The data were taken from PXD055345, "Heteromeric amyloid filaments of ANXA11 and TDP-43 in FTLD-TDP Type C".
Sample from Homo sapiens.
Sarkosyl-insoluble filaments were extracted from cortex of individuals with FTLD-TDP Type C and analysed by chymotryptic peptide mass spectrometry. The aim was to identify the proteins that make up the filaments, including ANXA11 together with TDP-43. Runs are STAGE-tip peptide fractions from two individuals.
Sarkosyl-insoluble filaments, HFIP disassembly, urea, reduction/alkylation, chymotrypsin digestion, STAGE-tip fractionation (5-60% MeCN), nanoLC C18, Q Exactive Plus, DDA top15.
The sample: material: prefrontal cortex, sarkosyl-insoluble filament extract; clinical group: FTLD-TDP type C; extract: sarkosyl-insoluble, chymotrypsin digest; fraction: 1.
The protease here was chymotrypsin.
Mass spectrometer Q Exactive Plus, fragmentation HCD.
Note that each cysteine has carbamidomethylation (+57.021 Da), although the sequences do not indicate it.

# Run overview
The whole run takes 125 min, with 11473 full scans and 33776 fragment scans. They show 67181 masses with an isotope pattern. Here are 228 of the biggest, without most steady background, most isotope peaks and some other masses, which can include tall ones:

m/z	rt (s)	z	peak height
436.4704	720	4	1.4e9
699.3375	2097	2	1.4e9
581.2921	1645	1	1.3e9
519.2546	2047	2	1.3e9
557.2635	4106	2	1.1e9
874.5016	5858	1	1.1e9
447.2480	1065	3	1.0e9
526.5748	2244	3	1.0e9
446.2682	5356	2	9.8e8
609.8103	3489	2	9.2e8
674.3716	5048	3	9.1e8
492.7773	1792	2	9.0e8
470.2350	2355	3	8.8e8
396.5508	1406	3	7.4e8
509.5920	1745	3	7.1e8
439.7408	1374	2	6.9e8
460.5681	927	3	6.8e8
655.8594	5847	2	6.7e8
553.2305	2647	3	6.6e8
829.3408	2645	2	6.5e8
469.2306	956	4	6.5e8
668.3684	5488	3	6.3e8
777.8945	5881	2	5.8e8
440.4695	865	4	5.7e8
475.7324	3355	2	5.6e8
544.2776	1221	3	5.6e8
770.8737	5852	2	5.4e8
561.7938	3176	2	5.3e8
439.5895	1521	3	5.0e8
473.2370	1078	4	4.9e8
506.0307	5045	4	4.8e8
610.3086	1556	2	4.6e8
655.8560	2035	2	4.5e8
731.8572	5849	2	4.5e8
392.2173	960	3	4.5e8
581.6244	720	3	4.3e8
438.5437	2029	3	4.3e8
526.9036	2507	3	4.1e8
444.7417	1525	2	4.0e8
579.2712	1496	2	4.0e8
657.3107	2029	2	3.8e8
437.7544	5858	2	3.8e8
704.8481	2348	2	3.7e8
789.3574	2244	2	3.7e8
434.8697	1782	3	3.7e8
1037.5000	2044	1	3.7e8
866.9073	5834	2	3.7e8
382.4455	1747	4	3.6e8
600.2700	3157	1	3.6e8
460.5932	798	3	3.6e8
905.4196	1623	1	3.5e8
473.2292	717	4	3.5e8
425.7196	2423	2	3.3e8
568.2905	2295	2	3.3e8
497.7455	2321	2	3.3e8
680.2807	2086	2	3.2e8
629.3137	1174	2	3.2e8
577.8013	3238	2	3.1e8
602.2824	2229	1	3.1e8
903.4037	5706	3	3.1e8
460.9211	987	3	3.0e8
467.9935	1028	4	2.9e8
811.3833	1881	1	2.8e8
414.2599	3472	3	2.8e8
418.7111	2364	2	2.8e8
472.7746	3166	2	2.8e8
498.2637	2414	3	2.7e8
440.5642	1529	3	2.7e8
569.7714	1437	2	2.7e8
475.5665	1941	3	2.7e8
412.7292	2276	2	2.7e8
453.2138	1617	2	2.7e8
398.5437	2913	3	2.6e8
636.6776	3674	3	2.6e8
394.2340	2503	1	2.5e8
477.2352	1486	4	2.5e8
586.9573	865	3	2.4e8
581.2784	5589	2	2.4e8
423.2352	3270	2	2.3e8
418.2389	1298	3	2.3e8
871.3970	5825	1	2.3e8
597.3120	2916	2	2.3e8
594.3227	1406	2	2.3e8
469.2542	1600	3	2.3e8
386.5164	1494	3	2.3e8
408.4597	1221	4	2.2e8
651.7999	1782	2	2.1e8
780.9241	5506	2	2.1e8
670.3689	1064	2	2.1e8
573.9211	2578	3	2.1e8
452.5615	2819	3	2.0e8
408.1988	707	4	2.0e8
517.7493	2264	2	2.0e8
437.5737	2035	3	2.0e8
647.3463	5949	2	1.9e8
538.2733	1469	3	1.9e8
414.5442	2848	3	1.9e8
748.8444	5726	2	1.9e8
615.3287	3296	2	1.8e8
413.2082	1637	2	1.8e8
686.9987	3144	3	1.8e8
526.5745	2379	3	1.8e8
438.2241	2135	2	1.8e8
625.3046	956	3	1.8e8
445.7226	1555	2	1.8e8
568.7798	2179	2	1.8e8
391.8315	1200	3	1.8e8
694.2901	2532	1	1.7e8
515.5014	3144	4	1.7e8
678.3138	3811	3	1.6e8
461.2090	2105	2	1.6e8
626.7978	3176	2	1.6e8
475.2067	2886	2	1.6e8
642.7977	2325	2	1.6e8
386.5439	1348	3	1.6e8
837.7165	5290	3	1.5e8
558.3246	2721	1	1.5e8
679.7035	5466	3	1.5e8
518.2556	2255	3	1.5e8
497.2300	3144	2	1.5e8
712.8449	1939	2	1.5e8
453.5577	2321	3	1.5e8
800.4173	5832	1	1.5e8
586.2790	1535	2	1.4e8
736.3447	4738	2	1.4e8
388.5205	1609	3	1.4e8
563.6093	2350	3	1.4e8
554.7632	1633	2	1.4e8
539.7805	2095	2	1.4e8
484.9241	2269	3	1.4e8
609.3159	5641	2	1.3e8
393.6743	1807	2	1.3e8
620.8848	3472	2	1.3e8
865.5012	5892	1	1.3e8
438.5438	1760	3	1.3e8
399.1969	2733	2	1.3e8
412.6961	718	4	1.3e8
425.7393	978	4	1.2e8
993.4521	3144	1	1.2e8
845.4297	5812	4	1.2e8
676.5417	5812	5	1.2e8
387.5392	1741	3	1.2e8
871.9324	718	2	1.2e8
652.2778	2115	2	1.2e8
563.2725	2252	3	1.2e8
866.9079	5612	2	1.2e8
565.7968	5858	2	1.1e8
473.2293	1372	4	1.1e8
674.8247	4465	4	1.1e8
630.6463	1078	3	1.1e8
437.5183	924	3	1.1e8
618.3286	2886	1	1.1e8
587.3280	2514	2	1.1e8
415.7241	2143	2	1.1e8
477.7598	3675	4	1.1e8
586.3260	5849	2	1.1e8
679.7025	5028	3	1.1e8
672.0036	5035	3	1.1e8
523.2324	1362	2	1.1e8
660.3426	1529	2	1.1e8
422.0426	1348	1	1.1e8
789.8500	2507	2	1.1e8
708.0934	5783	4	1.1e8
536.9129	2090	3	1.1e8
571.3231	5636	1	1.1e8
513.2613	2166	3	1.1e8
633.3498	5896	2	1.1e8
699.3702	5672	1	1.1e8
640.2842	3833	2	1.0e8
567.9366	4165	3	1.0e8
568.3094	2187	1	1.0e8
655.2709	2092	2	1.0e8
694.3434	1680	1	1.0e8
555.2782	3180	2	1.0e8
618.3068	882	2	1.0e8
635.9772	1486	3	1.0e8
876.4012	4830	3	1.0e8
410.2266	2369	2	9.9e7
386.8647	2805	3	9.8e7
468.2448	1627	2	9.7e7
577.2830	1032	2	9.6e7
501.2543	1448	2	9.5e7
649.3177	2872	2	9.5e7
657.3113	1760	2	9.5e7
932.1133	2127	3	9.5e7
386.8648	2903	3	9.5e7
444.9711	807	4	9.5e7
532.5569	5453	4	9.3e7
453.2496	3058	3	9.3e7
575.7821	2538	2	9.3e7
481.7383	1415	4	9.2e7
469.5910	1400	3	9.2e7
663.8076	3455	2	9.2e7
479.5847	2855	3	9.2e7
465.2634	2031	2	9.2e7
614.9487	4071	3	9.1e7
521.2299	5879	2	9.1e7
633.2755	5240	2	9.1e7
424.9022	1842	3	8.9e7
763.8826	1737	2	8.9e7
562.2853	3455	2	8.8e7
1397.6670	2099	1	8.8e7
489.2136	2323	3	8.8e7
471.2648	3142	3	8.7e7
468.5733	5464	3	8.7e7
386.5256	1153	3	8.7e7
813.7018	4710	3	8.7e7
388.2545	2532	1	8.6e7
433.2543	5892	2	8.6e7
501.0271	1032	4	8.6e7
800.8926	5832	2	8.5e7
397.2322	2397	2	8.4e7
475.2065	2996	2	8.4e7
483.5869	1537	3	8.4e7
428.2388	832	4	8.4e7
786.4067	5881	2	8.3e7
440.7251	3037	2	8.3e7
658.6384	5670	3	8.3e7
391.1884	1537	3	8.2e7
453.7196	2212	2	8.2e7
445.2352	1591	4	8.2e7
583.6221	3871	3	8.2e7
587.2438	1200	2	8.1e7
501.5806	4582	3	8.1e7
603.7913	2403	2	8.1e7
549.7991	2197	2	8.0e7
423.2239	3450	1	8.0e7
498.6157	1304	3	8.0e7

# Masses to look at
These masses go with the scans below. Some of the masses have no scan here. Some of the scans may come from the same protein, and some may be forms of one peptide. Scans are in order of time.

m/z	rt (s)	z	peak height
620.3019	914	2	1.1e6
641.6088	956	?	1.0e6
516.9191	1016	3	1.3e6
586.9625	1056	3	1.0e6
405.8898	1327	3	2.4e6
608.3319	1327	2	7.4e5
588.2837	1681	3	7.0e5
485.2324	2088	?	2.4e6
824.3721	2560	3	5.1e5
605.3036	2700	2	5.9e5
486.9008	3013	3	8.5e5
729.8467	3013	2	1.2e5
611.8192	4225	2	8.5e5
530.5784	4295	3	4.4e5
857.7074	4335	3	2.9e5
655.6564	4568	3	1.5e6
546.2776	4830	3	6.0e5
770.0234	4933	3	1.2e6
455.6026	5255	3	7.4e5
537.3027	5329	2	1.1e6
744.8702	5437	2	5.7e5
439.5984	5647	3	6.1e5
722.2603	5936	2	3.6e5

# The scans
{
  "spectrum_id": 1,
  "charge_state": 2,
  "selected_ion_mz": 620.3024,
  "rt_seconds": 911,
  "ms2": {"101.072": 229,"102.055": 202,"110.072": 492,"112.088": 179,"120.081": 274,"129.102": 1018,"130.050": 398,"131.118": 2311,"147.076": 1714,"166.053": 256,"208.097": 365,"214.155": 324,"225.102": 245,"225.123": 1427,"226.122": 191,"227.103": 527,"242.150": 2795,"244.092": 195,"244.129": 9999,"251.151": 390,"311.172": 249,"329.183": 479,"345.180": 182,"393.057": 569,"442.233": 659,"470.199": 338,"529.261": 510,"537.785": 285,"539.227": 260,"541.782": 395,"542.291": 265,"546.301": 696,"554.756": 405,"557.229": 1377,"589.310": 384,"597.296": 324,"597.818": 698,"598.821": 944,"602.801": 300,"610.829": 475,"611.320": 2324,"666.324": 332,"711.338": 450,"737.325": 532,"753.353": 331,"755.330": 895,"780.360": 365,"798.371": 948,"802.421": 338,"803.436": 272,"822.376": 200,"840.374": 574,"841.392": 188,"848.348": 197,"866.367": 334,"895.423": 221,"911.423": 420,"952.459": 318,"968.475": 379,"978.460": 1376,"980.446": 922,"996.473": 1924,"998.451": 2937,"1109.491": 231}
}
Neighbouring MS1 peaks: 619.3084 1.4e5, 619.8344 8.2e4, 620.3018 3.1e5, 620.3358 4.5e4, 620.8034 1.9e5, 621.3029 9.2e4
Call: LQSASSHSPTPQ (confidence 99%)
Peak identities: 101.072 imm. Q, 110.072 imm. H, 130.050 y1-NH3, 147.076 y1, 214.155 a2, 225.123 b2-NH3, 227.103 y2-NH3, 242.150 b2, 244.129 y2, 311.172 b3-H2O, 329.183 b3, 345.180 y3, 442.233 y4, 529.261 y5, 554.756 y11-H2O²⁺, 666.324 y6, 711.338 b7, 753.353 y7, 780.360 b8-H2O, 798.371 b8, 822.376 y8-H2O, 840.374 y8, 895.423 b9, 911.423 y9, 968.475 a10, 978.460 b10-H2O, 980.446 y10-H2O, 996.473 b10, 998.451 y10, 1109.491 y11-NH3

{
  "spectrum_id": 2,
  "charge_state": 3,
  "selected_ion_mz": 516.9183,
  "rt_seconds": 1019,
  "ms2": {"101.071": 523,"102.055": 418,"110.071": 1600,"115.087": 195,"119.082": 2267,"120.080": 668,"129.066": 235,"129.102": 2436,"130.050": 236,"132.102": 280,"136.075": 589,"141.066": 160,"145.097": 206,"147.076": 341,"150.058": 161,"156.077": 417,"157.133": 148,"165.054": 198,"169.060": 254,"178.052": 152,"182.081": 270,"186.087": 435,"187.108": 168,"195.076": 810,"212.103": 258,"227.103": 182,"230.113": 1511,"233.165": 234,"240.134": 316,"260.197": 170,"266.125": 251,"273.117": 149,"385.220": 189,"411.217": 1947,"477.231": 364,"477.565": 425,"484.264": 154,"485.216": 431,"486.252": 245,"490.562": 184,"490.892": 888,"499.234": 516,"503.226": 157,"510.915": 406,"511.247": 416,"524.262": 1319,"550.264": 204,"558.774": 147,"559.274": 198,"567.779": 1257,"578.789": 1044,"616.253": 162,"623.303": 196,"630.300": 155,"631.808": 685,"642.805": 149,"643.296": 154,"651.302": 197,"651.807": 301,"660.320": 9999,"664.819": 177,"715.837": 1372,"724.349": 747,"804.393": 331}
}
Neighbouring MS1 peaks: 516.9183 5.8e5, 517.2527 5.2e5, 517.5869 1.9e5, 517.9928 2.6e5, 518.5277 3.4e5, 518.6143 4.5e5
Call: TQGQSPEPRTREY (confidence 99%)
Peak identities: 101.071 imm. Q, 102.055 imm. E, 136.075 imm. Y, 182.081 y1, 186.087 int QG, 212.103 b2-H2O, 227.103 int PE, 230.113 b2, 273.117 int GQS, 411.217 y6²⁺, 510.915 precursor-H2O³⁺, 511.247 precursor-NH3³⁺, 524.262 y8²⁺, 550.264 y4-H2O, 558.774 y9-H2O²⁺, 559.274 y9-H2O²⁺ iso1, 567.779 y9²⁺, 631.808 y10²⁺, 651.807 y11-NH3²⁺, 660.320 y11²⁺, 715.837 y12-NH3²⁺, 724.349 y12²⁺, 804.393 y6-NH3

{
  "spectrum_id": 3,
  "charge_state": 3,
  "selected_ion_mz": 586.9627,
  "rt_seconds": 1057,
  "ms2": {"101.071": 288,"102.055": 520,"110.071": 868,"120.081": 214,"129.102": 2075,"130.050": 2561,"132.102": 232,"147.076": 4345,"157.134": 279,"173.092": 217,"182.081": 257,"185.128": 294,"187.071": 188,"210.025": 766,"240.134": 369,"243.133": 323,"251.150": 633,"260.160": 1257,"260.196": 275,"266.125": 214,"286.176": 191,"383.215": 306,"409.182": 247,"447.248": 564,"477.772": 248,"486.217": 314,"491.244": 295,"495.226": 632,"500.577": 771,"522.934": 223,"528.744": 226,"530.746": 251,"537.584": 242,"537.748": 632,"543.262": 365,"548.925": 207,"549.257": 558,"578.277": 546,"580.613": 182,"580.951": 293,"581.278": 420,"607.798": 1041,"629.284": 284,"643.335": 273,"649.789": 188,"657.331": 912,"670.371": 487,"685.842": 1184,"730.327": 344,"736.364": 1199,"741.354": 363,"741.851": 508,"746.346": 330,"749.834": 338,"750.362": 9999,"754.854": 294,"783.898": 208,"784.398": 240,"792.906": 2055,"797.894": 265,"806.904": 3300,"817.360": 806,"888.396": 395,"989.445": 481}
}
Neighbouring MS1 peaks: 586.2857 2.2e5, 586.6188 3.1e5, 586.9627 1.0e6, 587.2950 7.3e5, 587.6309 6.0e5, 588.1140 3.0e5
Call: unidentified

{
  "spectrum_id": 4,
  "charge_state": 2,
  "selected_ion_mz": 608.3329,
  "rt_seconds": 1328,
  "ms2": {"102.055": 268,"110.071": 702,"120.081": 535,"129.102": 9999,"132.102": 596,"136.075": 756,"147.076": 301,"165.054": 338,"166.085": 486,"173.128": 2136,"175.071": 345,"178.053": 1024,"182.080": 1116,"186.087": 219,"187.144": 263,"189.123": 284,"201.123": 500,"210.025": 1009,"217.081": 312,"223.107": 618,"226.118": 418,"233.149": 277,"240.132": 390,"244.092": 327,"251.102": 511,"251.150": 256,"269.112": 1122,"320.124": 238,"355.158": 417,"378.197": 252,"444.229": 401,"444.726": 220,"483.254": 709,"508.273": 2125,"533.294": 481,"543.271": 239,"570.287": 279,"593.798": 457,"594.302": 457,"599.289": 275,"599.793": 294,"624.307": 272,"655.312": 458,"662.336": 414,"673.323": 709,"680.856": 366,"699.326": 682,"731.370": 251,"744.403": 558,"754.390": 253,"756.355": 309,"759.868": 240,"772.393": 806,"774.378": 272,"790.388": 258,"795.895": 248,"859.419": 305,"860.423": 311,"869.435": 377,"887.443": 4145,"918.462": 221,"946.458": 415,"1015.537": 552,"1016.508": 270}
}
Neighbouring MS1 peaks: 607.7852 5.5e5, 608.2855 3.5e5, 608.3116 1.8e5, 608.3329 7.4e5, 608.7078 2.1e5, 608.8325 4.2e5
Call: SIKPQEKSEGL (confidence 99%)
Peak identities: 102.055 imm. E, 132.102 y1, 173.128 a2, 189.123 y2, 201.123 b2, 355.158 int PQE, 444.229 y8²⁺, 483.254 int KPQE, 508.273 y9²⁺, 533.294 y5, 570.287 int PQEKS, 662.336 y6, 699.326 int PQEKSE, 790.388 y7, 869.435 y8-H2O, 887.443 y8, 1015.537 y9
Another precursor seems to contribute: SRGSPSTVSSSY/2 at m/z 607.79, with 182.080 y1, 269.112 y2, 673.323 b7, 772.393 b8, 859.419 b9, 946.458 b10

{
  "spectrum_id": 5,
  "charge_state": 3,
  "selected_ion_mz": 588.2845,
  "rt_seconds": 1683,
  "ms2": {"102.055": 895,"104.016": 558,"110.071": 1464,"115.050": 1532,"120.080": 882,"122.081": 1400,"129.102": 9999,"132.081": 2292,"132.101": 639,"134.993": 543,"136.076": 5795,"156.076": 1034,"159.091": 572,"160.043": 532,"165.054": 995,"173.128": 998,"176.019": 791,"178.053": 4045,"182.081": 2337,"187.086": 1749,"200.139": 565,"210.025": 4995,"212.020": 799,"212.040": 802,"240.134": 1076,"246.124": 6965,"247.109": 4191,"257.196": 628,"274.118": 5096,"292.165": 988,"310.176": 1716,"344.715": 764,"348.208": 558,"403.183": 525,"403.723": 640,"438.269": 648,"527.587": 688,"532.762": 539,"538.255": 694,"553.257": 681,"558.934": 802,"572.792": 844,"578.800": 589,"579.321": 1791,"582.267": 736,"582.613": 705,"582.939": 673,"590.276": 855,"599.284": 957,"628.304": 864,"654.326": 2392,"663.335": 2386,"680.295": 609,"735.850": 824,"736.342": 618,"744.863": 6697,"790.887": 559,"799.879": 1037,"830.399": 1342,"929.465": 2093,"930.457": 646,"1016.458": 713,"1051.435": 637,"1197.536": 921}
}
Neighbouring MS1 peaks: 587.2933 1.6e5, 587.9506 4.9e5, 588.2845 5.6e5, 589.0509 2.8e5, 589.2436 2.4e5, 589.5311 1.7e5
Call: SWYKDEEEKEKKY selected as M+1 (confidence 99%)
Peak identities: 102.055 imm. E, 136.076 imm. Y, 159.091 imm. W, 182.081 y1, 246.124 a2, 257.196 int KK, 274.118 b2, 292.165 y2-H2O, 310.176 y2, 348.208 y5²⁺, 403.723 y6-H2O²⁺, 438.269 y3, 532.762 y8-H2O²⁺, 582.267 precursor-NH3³⁺, 590.276 y9-H2O²⁺, 599.284 y9²⁺, 654.326 y10-H2O²⁺, 663.335 y10²⁺, 680.295 b5, 735.850 y11-H2O²⁺, 736.342 y11-NH3²⁺, 744.863 y11²⁺, 790.887 b12²⁺

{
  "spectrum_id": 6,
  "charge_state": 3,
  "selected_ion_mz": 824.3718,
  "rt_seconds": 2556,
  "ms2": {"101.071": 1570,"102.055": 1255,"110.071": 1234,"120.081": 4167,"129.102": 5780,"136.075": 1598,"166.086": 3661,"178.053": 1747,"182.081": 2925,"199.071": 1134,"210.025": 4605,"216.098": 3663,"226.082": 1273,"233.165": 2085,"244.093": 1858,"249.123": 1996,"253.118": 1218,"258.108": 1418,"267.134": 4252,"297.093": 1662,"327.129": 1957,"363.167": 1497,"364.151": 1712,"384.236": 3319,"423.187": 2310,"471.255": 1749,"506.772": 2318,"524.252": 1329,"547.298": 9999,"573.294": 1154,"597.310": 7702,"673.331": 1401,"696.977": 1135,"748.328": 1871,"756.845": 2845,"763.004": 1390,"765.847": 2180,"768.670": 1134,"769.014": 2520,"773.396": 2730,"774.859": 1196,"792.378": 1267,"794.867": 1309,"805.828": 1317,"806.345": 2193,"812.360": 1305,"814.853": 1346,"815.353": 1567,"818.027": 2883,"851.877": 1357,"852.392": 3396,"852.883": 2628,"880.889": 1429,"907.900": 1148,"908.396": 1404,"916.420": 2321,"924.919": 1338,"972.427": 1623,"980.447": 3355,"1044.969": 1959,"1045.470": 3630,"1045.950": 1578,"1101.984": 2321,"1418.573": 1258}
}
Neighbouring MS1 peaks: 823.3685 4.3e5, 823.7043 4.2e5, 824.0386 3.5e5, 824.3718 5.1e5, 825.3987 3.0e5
Call: RAGVYPEKDQAEN(deam)EDGAQENTF selected as M+2 (confidence 55%); or RAGVYPEKDQ(deam)AENEDGAQENTF selected as M+2 (confidence 35%)
Peak identities for the first candidate: 101.071 imm. Q, 102.055 imm. E, 120.081 imm. F, 136.075 imm. Y, 166.086 y1, 244.093 int DGA, 249.123 y2-H2O, 267.134 y2, 363.167 y3-H2O, 364.151 y3-NH3, 384.236 b4, 547.298 b5, 748.328 y7-H2O, 773.396 b7, 794.867 b14²⁺, 818.027 precursor-NH3³⁺, 852.392 b15²⁺, 880.889 b16²⁺, 907.900 b17-NH3²⁺, 908.396 b17-NH3²⁺ iso1, 916.420 b17²⁺, 980.447 b18²⁺, 1044.969 b19²⁺, 1045.470 b19²⁺ iso1, 1101.984 b20²⁺

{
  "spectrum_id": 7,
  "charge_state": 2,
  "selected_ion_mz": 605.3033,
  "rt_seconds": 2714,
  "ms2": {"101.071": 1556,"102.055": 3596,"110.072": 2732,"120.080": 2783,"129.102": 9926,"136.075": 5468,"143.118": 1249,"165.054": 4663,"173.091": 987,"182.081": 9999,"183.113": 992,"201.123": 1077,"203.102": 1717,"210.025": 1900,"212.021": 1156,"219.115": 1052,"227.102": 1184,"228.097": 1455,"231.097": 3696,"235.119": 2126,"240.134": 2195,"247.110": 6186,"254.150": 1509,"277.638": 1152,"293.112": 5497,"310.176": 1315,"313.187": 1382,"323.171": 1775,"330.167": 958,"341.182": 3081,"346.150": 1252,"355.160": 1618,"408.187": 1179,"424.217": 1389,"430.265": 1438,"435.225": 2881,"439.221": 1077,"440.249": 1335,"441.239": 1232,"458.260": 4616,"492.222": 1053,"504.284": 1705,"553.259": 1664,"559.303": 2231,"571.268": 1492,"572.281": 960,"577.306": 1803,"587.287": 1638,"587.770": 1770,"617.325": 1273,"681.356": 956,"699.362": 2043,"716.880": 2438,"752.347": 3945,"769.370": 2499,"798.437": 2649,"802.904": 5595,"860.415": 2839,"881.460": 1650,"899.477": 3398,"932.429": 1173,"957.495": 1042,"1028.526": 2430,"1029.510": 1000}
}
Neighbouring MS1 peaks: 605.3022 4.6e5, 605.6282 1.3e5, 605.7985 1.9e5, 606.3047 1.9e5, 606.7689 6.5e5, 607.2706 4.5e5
Call: KTEVPGSVTEY (confidence 99%)
Peak identities: 102.055 imm. E, 136.075 imm. Y, 182.081 y1, 254.150 int VPG, 293.112 y2-H2O, 330.167 int TEV, 341.182 b3-H2O, 430.265 a4, 440.249 b4-H2O, 441.239 b4-NH3, 458.260 b4, 571.268 int PGSVTE, 681.356 b7-H2O, 699.362 b7, 752.347 y7, 798.437 b8, 881.460 b9-H2O, 899.477 b9, 1028.526 b10

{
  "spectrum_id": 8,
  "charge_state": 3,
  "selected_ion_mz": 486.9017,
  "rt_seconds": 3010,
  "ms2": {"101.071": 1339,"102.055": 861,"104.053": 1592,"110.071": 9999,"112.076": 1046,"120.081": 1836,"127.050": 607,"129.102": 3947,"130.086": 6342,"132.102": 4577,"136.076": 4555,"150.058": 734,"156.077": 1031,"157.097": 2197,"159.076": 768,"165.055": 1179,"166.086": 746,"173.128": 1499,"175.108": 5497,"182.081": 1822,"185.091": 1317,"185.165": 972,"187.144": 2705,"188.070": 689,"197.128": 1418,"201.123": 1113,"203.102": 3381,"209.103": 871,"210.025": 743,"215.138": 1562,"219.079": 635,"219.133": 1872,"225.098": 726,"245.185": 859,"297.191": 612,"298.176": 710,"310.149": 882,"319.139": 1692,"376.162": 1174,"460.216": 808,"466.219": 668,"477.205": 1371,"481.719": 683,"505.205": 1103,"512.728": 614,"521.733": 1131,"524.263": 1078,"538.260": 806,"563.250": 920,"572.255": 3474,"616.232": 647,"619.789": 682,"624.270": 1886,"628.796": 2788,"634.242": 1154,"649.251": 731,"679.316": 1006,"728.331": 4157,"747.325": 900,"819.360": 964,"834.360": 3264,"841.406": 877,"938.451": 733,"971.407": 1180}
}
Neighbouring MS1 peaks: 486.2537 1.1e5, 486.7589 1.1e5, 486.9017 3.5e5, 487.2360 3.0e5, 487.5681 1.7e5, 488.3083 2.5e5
Call: TTITAHSLEEGHY (confidence 99%)
Peak identities: 102.055 imm. E, 110.071 imm. H, 136.076 imm. Y, 173.128 int SL-CO, 175.108 a2, 182.081 y1, 185.091 b2-H2O, 187.144 int TI-CO, 197.128 int TI-H2O, 201.123 int SL, 203.102 b2, 209.103 int AH, 215.138 int TI, 225.098 int HS, 298.176 b3-H2O, 310.149 int TAH, 319.139 y2, 376.162 y3, 477.205 y8-H2O²⁺, 505.205 y4, 512.728 y9-H2O²⁺, 521.733 y9²⁺, 563.250 y10-H2O²⁺, 572.255 y10²⁺, 616.232 y5-H2O, 619.789 y11-H2O²⁺, 628.796 y11²⁺, 634.242 y5, 679.316 y12²⁺, 747.325 y6, 834.360 y7, 971.407 y8

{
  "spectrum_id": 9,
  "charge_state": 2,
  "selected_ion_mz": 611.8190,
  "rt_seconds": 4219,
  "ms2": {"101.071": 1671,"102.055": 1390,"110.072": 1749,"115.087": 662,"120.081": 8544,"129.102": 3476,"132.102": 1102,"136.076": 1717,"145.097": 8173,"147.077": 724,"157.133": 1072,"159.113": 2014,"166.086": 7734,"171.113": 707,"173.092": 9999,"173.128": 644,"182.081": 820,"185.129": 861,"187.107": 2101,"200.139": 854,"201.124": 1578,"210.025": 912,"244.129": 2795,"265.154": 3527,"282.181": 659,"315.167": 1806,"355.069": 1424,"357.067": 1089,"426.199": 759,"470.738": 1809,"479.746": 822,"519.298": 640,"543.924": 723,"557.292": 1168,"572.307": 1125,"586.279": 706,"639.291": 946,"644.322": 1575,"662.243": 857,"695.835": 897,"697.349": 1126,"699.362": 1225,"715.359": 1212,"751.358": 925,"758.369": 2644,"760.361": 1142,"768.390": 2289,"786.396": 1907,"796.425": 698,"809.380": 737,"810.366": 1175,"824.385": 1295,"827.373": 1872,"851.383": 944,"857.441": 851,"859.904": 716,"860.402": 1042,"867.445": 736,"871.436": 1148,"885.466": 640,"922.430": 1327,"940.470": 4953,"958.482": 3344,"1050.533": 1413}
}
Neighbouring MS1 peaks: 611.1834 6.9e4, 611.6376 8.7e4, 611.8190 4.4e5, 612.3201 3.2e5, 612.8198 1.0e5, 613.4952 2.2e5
Call: TAAAKEGELSVF (confidence 99%)
Peak identities: 102.055 imm. E, 120.081 imm. F, 145.097 a2, 159.113 int SV-CO, 166.086 y1, 173.092 b2, 173.128 int LS-CO, 187.107 int SV, 200.139 int AK, 201.124 int LS, 244.129 b3, 265.154 y2, 315.167 b4, 470.738 b10-H2O²⁺, 479.746 b10²⁺, 572.307 b6, 758.369 b8, 940.470 b10-H2O, 958.482 b10, 1050.533 y10

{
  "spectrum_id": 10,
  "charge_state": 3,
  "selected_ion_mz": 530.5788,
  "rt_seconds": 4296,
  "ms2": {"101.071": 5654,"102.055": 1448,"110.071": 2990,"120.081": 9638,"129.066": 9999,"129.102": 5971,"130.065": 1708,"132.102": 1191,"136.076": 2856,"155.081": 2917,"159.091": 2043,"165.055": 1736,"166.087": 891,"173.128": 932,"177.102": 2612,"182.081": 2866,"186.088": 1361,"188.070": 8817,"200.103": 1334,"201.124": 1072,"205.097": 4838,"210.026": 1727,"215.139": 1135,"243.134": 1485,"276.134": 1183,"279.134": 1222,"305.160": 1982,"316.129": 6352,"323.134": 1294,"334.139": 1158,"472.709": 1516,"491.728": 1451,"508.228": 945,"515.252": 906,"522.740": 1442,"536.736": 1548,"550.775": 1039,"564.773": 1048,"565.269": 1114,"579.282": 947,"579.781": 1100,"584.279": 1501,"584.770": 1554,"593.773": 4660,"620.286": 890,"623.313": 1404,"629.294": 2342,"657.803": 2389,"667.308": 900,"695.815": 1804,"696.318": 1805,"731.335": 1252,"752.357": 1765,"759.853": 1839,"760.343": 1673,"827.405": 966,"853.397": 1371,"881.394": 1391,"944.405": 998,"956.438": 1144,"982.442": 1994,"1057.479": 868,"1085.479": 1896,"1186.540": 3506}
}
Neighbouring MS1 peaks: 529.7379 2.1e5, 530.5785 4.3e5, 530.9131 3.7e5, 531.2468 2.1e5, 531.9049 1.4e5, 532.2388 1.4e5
Call: AGAGFTEEKDHLEW (confidence 99%)
Peak identities: 101.071 a2, 102.055 imm. E, 110.071 imm. H, 120.081 imm. F, 129.066 b2, 159.091 imm. W, 186.088 int GAG, 200.103 b3, 205.097 y1, 215.139 int LE-CO, 243.134 int LE, 276.134 int AGF, 316.129 y2-H2O, 334.139 y2, 584.279 y4, 584.770 y9-H2O²⁺, 593.773 y9²⁺, 620.286 b12-NH3²⁺, 667.308 y10²⁺, 695.815 y11²⁺, 696.318 y11²⁺ iso1, 731.335 y12²⁺, 759.853 y13²⁺, 827.405 y6, 956.438 y7, 1085.479 y8, 1186.540 y9

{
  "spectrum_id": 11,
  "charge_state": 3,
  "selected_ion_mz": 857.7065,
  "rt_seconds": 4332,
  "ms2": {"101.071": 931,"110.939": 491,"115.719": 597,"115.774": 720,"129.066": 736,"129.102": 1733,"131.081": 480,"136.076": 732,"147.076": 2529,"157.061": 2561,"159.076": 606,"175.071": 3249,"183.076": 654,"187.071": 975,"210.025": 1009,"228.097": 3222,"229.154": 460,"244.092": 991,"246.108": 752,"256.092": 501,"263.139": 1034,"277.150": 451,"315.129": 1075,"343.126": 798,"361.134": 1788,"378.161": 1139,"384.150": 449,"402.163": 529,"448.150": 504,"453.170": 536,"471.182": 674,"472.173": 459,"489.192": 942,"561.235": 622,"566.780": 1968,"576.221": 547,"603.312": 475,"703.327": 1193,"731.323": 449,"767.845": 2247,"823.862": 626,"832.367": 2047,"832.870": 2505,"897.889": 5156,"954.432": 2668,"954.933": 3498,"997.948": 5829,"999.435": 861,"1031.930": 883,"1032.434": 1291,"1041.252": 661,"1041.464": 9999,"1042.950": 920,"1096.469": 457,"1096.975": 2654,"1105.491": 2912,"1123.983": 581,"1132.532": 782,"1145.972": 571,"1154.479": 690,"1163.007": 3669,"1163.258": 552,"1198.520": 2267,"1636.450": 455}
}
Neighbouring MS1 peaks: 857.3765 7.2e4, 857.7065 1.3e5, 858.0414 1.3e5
Call: SSADQSSLMEESADQAQRRDDML selected as M+1 (confidence 99%)
Peak identities: 101.071 imm. Q, 131.081 int SA-CO, 147.076 a2, 157.061 b2-H2O, 159.076 int SA, 175.071 b2, 187.071 int AD, 228.097 b3-H2O, 244.092 int DQ, 246.108 b3, 263.139 y2, 315.129 int ADQ, 343.126 b4-H2O, 361.134 b4, 402.163 int SADQ, 471.182 b5-H2O, 489.192 b5, 566.780 y9²⁺, 576.221 b6, 703.327 y12²⁺, 767.845 y13²⁺, 823.862 y14-NH3²⁺, 832.367 y14²⁺, 832.870 y14²⁺ iso1, 897.889 y15²⁺, 954.432 y16²⁺, 954.933 y16²⁺ iso1, 997.948 y17²⁺, 1041.464 y18²⁺, 1096.975 b20²⁺, 1105.491 y19²⁺, 1145.972 b21-NH3²⁺, 1154.479 b21²⁺, 1163.007 y20²⁺, 1198.520 y21²⁺

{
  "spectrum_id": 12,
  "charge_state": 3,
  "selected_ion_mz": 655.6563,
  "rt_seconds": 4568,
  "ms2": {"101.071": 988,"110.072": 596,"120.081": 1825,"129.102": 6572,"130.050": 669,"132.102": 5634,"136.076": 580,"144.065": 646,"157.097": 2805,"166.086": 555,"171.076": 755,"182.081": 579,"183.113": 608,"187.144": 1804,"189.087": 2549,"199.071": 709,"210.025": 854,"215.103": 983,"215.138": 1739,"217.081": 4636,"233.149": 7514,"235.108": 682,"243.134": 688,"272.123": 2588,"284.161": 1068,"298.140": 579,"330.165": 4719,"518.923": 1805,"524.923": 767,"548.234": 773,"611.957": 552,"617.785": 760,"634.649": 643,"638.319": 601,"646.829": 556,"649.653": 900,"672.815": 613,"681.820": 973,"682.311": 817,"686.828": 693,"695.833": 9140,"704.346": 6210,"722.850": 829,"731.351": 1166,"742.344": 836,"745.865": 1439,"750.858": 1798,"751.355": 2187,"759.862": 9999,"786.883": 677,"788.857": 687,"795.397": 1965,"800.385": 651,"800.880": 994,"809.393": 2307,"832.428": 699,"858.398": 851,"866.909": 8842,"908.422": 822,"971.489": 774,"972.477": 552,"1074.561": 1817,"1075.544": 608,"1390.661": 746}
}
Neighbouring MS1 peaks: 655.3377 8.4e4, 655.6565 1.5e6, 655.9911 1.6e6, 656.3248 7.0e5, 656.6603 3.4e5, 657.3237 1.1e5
Call: GVDFEKRIEGSGDQVDTL (confidence 99%)
Peak identities: 101.071 imm. Q, 120.081 imm. F, 129.102 a2, 132.102 y1, 157.097 b2, 189.087 int DT-CO, 199.071 int DT-H2O, 215.103 int VD, 215.138 y2-H2O, 217.081 int DT, 233.149 y2, 243.134 int IE, 272.123 b3, 330.165 y3-H2O, 548.234 b5, 638.319 b12²⁺, 649.653 precursor-H2O³⁺, 686.828 b13-H2O²⁺, 695.833 b13²⁺, 750.858 b14-H2O²⁺, 751.355 b14-NH3²⁺, 759.862 b14²⁺, 800.385 b15-H2O²⁺, 800.880 b15-NH3²⁺, 809.393 b15²⁺, 832.428 b7, 858.398 b16-NH3²⁺, 866.909 b16²⁺, 908.422 b17-H2O²⁺, 1074.561 b9, 1390.661 b13

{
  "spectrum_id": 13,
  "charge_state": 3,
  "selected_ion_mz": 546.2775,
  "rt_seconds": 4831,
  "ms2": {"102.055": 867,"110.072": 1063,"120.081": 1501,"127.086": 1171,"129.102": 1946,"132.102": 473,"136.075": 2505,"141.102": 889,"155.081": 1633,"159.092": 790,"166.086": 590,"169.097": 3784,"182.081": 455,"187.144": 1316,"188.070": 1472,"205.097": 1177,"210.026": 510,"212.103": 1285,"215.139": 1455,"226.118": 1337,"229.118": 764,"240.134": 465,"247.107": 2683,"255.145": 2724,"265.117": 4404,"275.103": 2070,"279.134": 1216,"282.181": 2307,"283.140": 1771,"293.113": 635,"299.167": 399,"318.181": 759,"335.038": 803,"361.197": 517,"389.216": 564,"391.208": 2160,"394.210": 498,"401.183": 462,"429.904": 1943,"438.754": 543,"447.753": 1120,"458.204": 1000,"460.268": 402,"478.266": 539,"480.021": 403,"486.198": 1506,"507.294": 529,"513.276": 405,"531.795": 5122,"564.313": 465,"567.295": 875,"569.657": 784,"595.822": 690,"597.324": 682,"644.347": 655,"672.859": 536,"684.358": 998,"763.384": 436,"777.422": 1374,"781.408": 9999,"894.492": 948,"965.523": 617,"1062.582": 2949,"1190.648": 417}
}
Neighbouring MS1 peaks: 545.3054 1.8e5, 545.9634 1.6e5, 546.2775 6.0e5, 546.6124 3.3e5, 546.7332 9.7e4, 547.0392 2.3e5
Call: EYGPGAPALPSHVRW (confidence 99%)
Peak identities: 102.055 a1, 110.072 imm. H, 127.086 int GP-CO, 136.075 imm. Y, 141.102 int AP-CO, 155.081 int GP, 159.092 imm. W, 169.097 int AP, 205.097 y1, 212.103 int GPG, 226.118 int PGA, 240.134 int APA, 265.117 a2, 275.103 b2-H2O, 282.181 int PAL, 283.140 int GPGA, 293.113 b2, 299.167 y4²⁺, 361.197 y2, 391.208 y6²⁺, 394.210 int PGAPA, 429.904 y12³⁺, 447.753 y7²⁺, 460.268 y3, 486.198 b5-H2O, 507.294 int PGAPAL, 531.795 y9²⁺, 595.822 y11²⁺, 597.324 y4, 644.347 y12²⁺, 672.859 y13²⁺, 684.358 y5, 781.408 y6, 894.492 y7, 965.523 y8, 1062.582 y9, 1190.648 y11

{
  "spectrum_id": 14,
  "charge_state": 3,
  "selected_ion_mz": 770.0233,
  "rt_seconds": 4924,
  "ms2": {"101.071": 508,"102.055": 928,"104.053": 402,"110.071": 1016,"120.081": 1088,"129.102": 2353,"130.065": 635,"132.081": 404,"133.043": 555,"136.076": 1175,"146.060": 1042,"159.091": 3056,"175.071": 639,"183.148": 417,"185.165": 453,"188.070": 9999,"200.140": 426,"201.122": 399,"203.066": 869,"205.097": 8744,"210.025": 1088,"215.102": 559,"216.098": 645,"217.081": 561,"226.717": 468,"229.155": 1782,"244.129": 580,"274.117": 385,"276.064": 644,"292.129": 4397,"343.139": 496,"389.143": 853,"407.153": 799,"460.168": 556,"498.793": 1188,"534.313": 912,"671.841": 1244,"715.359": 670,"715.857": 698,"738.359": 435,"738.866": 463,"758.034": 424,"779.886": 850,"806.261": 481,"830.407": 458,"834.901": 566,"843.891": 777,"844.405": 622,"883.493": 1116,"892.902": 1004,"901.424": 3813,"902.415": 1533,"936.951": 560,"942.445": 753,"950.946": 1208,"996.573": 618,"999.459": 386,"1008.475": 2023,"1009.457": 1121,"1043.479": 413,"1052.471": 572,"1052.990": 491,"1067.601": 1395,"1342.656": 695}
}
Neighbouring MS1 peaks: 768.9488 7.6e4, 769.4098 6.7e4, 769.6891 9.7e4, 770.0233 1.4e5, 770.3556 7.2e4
Call: KDLRQIELACDSQEDVDSW selected as M+1 (confidence 99%)
Peak identities: 101.071 imm. Q, 102.055 imm. E, 133.043 imm. C(cam), 159.091 imm. W, 175.071 int DS-CO, 203.066 int DS, 205.097 y1, 215.102 int DV, 216.098 int SQ, 244.129 b2, 274.117 y2-H2O, 276.064 int CD, 292.129 y2, 389.143 y3-H2O, 407.153 y3, 460.168 int DSQE, 498.793 b8²⁺, 534.313 b9²⁺, 671.841 b11²⁺, 715.359 b12²⁺, 715.857 b12²⁺ iso1, 834.901 b14-H2O²⁺, 883.493 b7, 892.902 b15-NH3²⁺, 901.424 b15²⁺, 942.445 b16-NH3²⁺, 950.946 b16²⁺, 996.573 b8, 999.459 b17-H2O²⁺, 1008.475 b17²⁺, 1043.479 b18-NH3²⁺, 1067.601 b9, 1342.656 b11

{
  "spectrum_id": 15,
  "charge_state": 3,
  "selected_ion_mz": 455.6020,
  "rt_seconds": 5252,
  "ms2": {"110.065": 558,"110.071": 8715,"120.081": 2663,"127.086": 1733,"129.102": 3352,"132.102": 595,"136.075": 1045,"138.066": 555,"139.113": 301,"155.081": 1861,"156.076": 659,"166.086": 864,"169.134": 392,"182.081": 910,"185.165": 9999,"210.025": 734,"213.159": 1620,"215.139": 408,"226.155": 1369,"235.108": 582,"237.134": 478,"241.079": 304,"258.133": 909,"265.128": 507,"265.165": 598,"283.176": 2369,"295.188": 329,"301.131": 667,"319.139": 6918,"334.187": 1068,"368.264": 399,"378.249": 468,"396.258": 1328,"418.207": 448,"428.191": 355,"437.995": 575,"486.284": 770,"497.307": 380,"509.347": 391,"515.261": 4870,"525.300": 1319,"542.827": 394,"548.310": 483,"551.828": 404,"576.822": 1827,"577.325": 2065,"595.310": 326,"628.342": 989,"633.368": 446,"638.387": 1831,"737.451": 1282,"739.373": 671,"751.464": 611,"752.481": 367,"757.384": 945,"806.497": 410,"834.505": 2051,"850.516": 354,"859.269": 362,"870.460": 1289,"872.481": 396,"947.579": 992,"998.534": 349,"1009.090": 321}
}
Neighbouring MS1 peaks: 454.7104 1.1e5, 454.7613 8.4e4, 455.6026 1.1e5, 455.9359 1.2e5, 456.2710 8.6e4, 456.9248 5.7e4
Call: VIGPKIEIPVHY (confidence 99%)
Peak identities: 110.071 imm. H, 127.086 int GP-CO, 136.075 imm. Y, 155.081 int GP, 182.081 y1, 185.165 a2, 213.159 b2, 226.155 int PK, 237.134 int VH, 258.133 y4²⁺, 283.176 int GPK, 301.131 y2-H2O, 319.139 y2, 334.187 int PVH, 396.258 int IGPK, 418.207 y3, 515.261 y4, 548.310 y9²⁺, 576.822 y10²⁺, 577.325 y10²⁺ iso1, 628.342 y5, 633.368 y11²⁺, 737.451 b7, 739.373 y6-H2O, 757.384 y6, 870.460 y7, 947.579 b9

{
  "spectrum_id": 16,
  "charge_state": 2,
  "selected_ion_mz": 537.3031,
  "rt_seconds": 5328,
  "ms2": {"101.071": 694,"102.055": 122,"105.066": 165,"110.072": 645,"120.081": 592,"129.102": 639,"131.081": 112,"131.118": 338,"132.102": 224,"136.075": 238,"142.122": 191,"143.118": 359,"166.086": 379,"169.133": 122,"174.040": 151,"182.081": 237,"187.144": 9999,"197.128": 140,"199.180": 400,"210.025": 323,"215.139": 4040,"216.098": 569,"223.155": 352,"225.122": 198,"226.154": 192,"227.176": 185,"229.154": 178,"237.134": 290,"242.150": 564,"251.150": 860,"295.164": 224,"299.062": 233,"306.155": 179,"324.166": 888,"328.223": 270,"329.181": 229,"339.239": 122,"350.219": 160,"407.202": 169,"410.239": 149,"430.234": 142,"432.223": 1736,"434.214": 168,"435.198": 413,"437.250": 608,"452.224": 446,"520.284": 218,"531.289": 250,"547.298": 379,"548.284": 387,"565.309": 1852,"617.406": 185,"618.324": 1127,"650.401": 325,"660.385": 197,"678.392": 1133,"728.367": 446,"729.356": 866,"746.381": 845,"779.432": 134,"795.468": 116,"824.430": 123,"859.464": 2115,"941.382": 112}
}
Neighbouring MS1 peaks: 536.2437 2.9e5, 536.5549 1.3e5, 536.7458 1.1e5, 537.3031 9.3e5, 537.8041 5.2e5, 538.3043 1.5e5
Call: TLLQSVHIY (confidence 99%)
Peak identities: 101.071 imm. Q, 110.072 imm. H, 136.075 imm. Y, 182.081 y1, 187.144 a2, 197.128 b2-H2O, 199.180 int LL-CO, 215.139 b2, 216.098 int QS, 223.155 int HI-CO, 227.176 int LL, 237.134 int VH, 242.150 int LQ, 251.150 int HI, 295.164 y2, 306.155 int SVH-H2O, 324.166 int SVH, 328.223 b3, 329.181 int LQS, 350.219 int VHI, 430.234 y7²⁺, 432.223 y3, 437.250 int SVHI, 452.224 int QSVH, 531.289 y4, 618.324 y5, 728.367 y6-H2O, 729.356 y6-NH3, 746.381 y6, 779.432 b7, 859.464 y7

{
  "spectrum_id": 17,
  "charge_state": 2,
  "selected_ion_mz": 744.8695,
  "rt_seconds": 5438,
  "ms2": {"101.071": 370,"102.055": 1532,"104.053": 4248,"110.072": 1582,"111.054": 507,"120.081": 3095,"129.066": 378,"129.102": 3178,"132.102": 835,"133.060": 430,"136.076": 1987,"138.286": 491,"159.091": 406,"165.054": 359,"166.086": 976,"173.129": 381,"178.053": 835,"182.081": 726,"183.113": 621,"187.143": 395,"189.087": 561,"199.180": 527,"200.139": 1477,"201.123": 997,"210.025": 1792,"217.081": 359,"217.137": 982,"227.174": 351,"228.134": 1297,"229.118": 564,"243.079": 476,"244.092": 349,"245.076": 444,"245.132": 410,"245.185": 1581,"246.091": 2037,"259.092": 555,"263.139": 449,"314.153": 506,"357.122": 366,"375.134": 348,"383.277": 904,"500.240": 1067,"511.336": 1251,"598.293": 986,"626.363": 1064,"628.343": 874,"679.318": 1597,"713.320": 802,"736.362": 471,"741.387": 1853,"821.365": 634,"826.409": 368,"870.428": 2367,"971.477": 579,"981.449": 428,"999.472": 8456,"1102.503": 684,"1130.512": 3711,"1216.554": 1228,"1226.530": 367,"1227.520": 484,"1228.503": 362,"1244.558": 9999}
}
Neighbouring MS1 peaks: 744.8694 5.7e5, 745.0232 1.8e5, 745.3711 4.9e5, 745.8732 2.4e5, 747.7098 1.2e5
Call: RLLQDDEEMNIL (confidence 99%)
Peak identities: 101.071 imm. Q, 102.055 imm. E, 104.053 imm. M, 132.102 y1, 200.139 int NI-CO, 217.081 int DE-CO, 227.174 y2-H2O, 228.134 int NI, 244.092 int QD, 245.076 int DE, 245.185 y2, 246.091 int MN, 259.092 int EE, 357.122 int EMN-H2O, 375.134 int EMN, 383.277 b3, 500.240 b8²⁺, 511.336 b4, 626.363 b5, 679.318 b11²⁺, 736.362 precursor-NH3²⁺, 741.387 b6, 870.428 b7, 971.477 a8, 999.472 b8, 1130.512 b9, 1216.554 a10, 1227.520 b10-NH3, 1244.558 b10

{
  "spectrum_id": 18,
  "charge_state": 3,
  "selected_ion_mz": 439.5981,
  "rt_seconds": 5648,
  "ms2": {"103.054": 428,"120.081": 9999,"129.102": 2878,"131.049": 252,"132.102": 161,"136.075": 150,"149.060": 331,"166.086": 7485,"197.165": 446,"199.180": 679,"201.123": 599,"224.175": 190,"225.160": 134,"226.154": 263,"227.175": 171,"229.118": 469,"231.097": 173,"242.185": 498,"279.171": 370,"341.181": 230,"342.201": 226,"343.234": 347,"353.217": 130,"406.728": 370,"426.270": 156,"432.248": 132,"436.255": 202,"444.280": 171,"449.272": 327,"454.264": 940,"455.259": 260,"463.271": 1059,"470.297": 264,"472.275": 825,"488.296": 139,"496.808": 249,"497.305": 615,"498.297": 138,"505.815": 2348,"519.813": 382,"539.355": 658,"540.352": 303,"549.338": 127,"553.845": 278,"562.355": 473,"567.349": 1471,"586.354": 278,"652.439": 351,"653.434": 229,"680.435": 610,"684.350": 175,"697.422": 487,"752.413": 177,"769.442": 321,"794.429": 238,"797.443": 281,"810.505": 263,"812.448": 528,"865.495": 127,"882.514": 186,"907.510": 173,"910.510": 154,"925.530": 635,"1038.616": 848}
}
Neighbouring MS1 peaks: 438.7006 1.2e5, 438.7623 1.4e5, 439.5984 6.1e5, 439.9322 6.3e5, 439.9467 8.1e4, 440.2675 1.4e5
Call: KLTEPKDLLIF (confidence 99%)
Peak identities: 120.081 imm. F, 166.086 y1, 199.180 int LL-CO, 201.123 int DL-CO, 224.175 b2-H2O, 225.160 b2-NH3, 226.154 int PK, 227.175 int LL, 229.118 int DL, 231.097 int TE, 242.185 b2, 279.171 y2, 341.181 int PKD, 342.201 int DLL, 343.234 b3, 406.728 b7²⁺, 444.280 a4, 454.264 b4-H2O, 463.271 b8²⁺, 470.297 int KDLL, 472.275 b4, 519.813 b9²⁺, 567.349 b10-H2O²⁺, 680.435 int PKDLLI, 697.422 b6, 812.448 b7, 925.530 b8, 1038.616 b9

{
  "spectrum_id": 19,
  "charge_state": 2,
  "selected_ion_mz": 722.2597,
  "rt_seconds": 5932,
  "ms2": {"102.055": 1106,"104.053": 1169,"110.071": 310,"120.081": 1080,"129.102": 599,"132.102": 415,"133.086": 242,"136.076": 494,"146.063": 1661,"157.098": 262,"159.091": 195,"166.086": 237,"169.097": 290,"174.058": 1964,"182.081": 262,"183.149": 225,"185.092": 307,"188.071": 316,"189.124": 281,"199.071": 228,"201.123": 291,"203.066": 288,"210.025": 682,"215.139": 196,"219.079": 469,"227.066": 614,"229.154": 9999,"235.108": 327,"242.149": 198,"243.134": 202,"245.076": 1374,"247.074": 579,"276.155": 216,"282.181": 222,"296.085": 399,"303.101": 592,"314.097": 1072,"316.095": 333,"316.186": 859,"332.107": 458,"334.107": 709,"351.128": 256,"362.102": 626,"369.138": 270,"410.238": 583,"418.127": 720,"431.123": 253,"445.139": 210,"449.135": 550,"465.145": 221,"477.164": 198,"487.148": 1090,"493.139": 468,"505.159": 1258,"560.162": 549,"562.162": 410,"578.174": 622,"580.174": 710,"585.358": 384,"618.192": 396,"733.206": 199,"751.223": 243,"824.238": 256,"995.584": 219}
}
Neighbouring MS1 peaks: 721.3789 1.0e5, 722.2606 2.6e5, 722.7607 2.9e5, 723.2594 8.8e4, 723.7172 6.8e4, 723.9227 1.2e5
Call: (ac)-MEDSMDMDMSPL (confidence 99%)
Peak identities: 102.055 imm. E, 104.053 imm. M, 132.102 y1, 146.063 a1, 157.098 int SP-CO, 174.058 b1, 185.092 int SP, 203.066 int DS, 219.079 int SM, 227.066 int ED-H2O, 229.154 y2, 245.076 int ED, 247.074 int MD, 303.101 b2, 314.097 int EDS-H2O, 316.095 int DSM-H2O, 316.186 y3, 332.107 int EDS, 334.107 int DSM, 362.102 int DMD, 418.127 b3, 449.135 int DSMD, 465.145 int SMDM, 477.164 a4, 487.148 b4-H2O, 493.139 int MDMD, 505.159 b4, 618.192 b5-H2O, 751.223 b6

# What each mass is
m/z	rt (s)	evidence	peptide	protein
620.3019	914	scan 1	LQSASSHSPTPQ	DNM2
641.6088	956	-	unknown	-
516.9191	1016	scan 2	TQGQSPEPRTREY	C8orf82
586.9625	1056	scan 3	unknown	-
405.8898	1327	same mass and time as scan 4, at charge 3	SIKPQEKSEGL	MINDY1
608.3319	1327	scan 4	SIKPQEKSEGL	MINDY1
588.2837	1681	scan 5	SWYKDEEEKEKKY selected as M+1	DNM2
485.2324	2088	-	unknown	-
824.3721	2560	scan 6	RAGVYPEKDQAEN(deam)EDGAQENTF selected as M+2 (uncertain)	DNM2
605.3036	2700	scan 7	KTEVPGSVTEY	MPI
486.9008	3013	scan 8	TTITAHSLEEGHY	GAREM1
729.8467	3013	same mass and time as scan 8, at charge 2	TTITAHSLEEGHY	GAREM1
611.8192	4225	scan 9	TAAAKEGELSVF	MINDY1
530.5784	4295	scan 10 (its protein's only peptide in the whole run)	AGAGFTEEKDHLEW	PORCN (rests on one peptide)
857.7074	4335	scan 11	SSADQSSLMEESADQAQRRDDML selected as M+1	DNM2
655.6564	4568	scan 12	GVDFEKRIEGSGDQVDTL	DNM2
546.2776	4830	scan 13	EYGPGAPALPSHVRW	C8orf82
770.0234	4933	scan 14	KDLRQIELACDSQEDVDSW selected as M+1	DNM2
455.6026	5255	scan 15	VIGPKIEIPVHY	GAREM1
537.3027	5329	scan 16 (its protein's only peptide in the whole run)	TLLQSVHIY	MRPS10 (rests on one peptide)
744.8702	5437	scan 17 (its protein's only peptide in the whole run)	RLLQDDEEMNIL	PDE1C (rests on one peptide)
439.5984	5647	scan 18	KLTEPKDLLIF	MPI
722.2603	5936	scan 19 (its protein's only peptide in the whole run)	(ac)-MEDSMDMDMSPL	NPM1 (rests on one peptide)

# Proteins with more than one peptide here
- Scans 1, 5, 6, 11, 12 and 14: 6 peptides of Dynamin-2 (DNM2, P50570). These scans cover residues 337-354, 551-563, 598-616, 622-643, 701-723 and 757-768 of its 870 residues.
- Scans 2 and 13: 2 peptides of UPF0598 protein C8orf82 (C8orf82, Q6P1X6). These scans cover residues 31-43 and 181-195 of its 216 residues.
- Scans 4 and 9: 2 peptides of Ubiquitin carboxyl-terminal hydrolase MINDY-1 (MINDY1, Q8N5J2). These scans cover residues 176-186 and 303-314 of its 469 residues.
- Scans 7 and 18: 2 peptides of Mannose-6-phosphate isomerase (MPI, P34949). These scans cover residues 349-359 and 407-417 of its 423 residues.
- Scans 8 and 15: 2 peptides of GRB2-associated and regulator of MAPK protein 1 (GAREM1, Q9H706). These scans cover residues 62-86 of its 876 residues.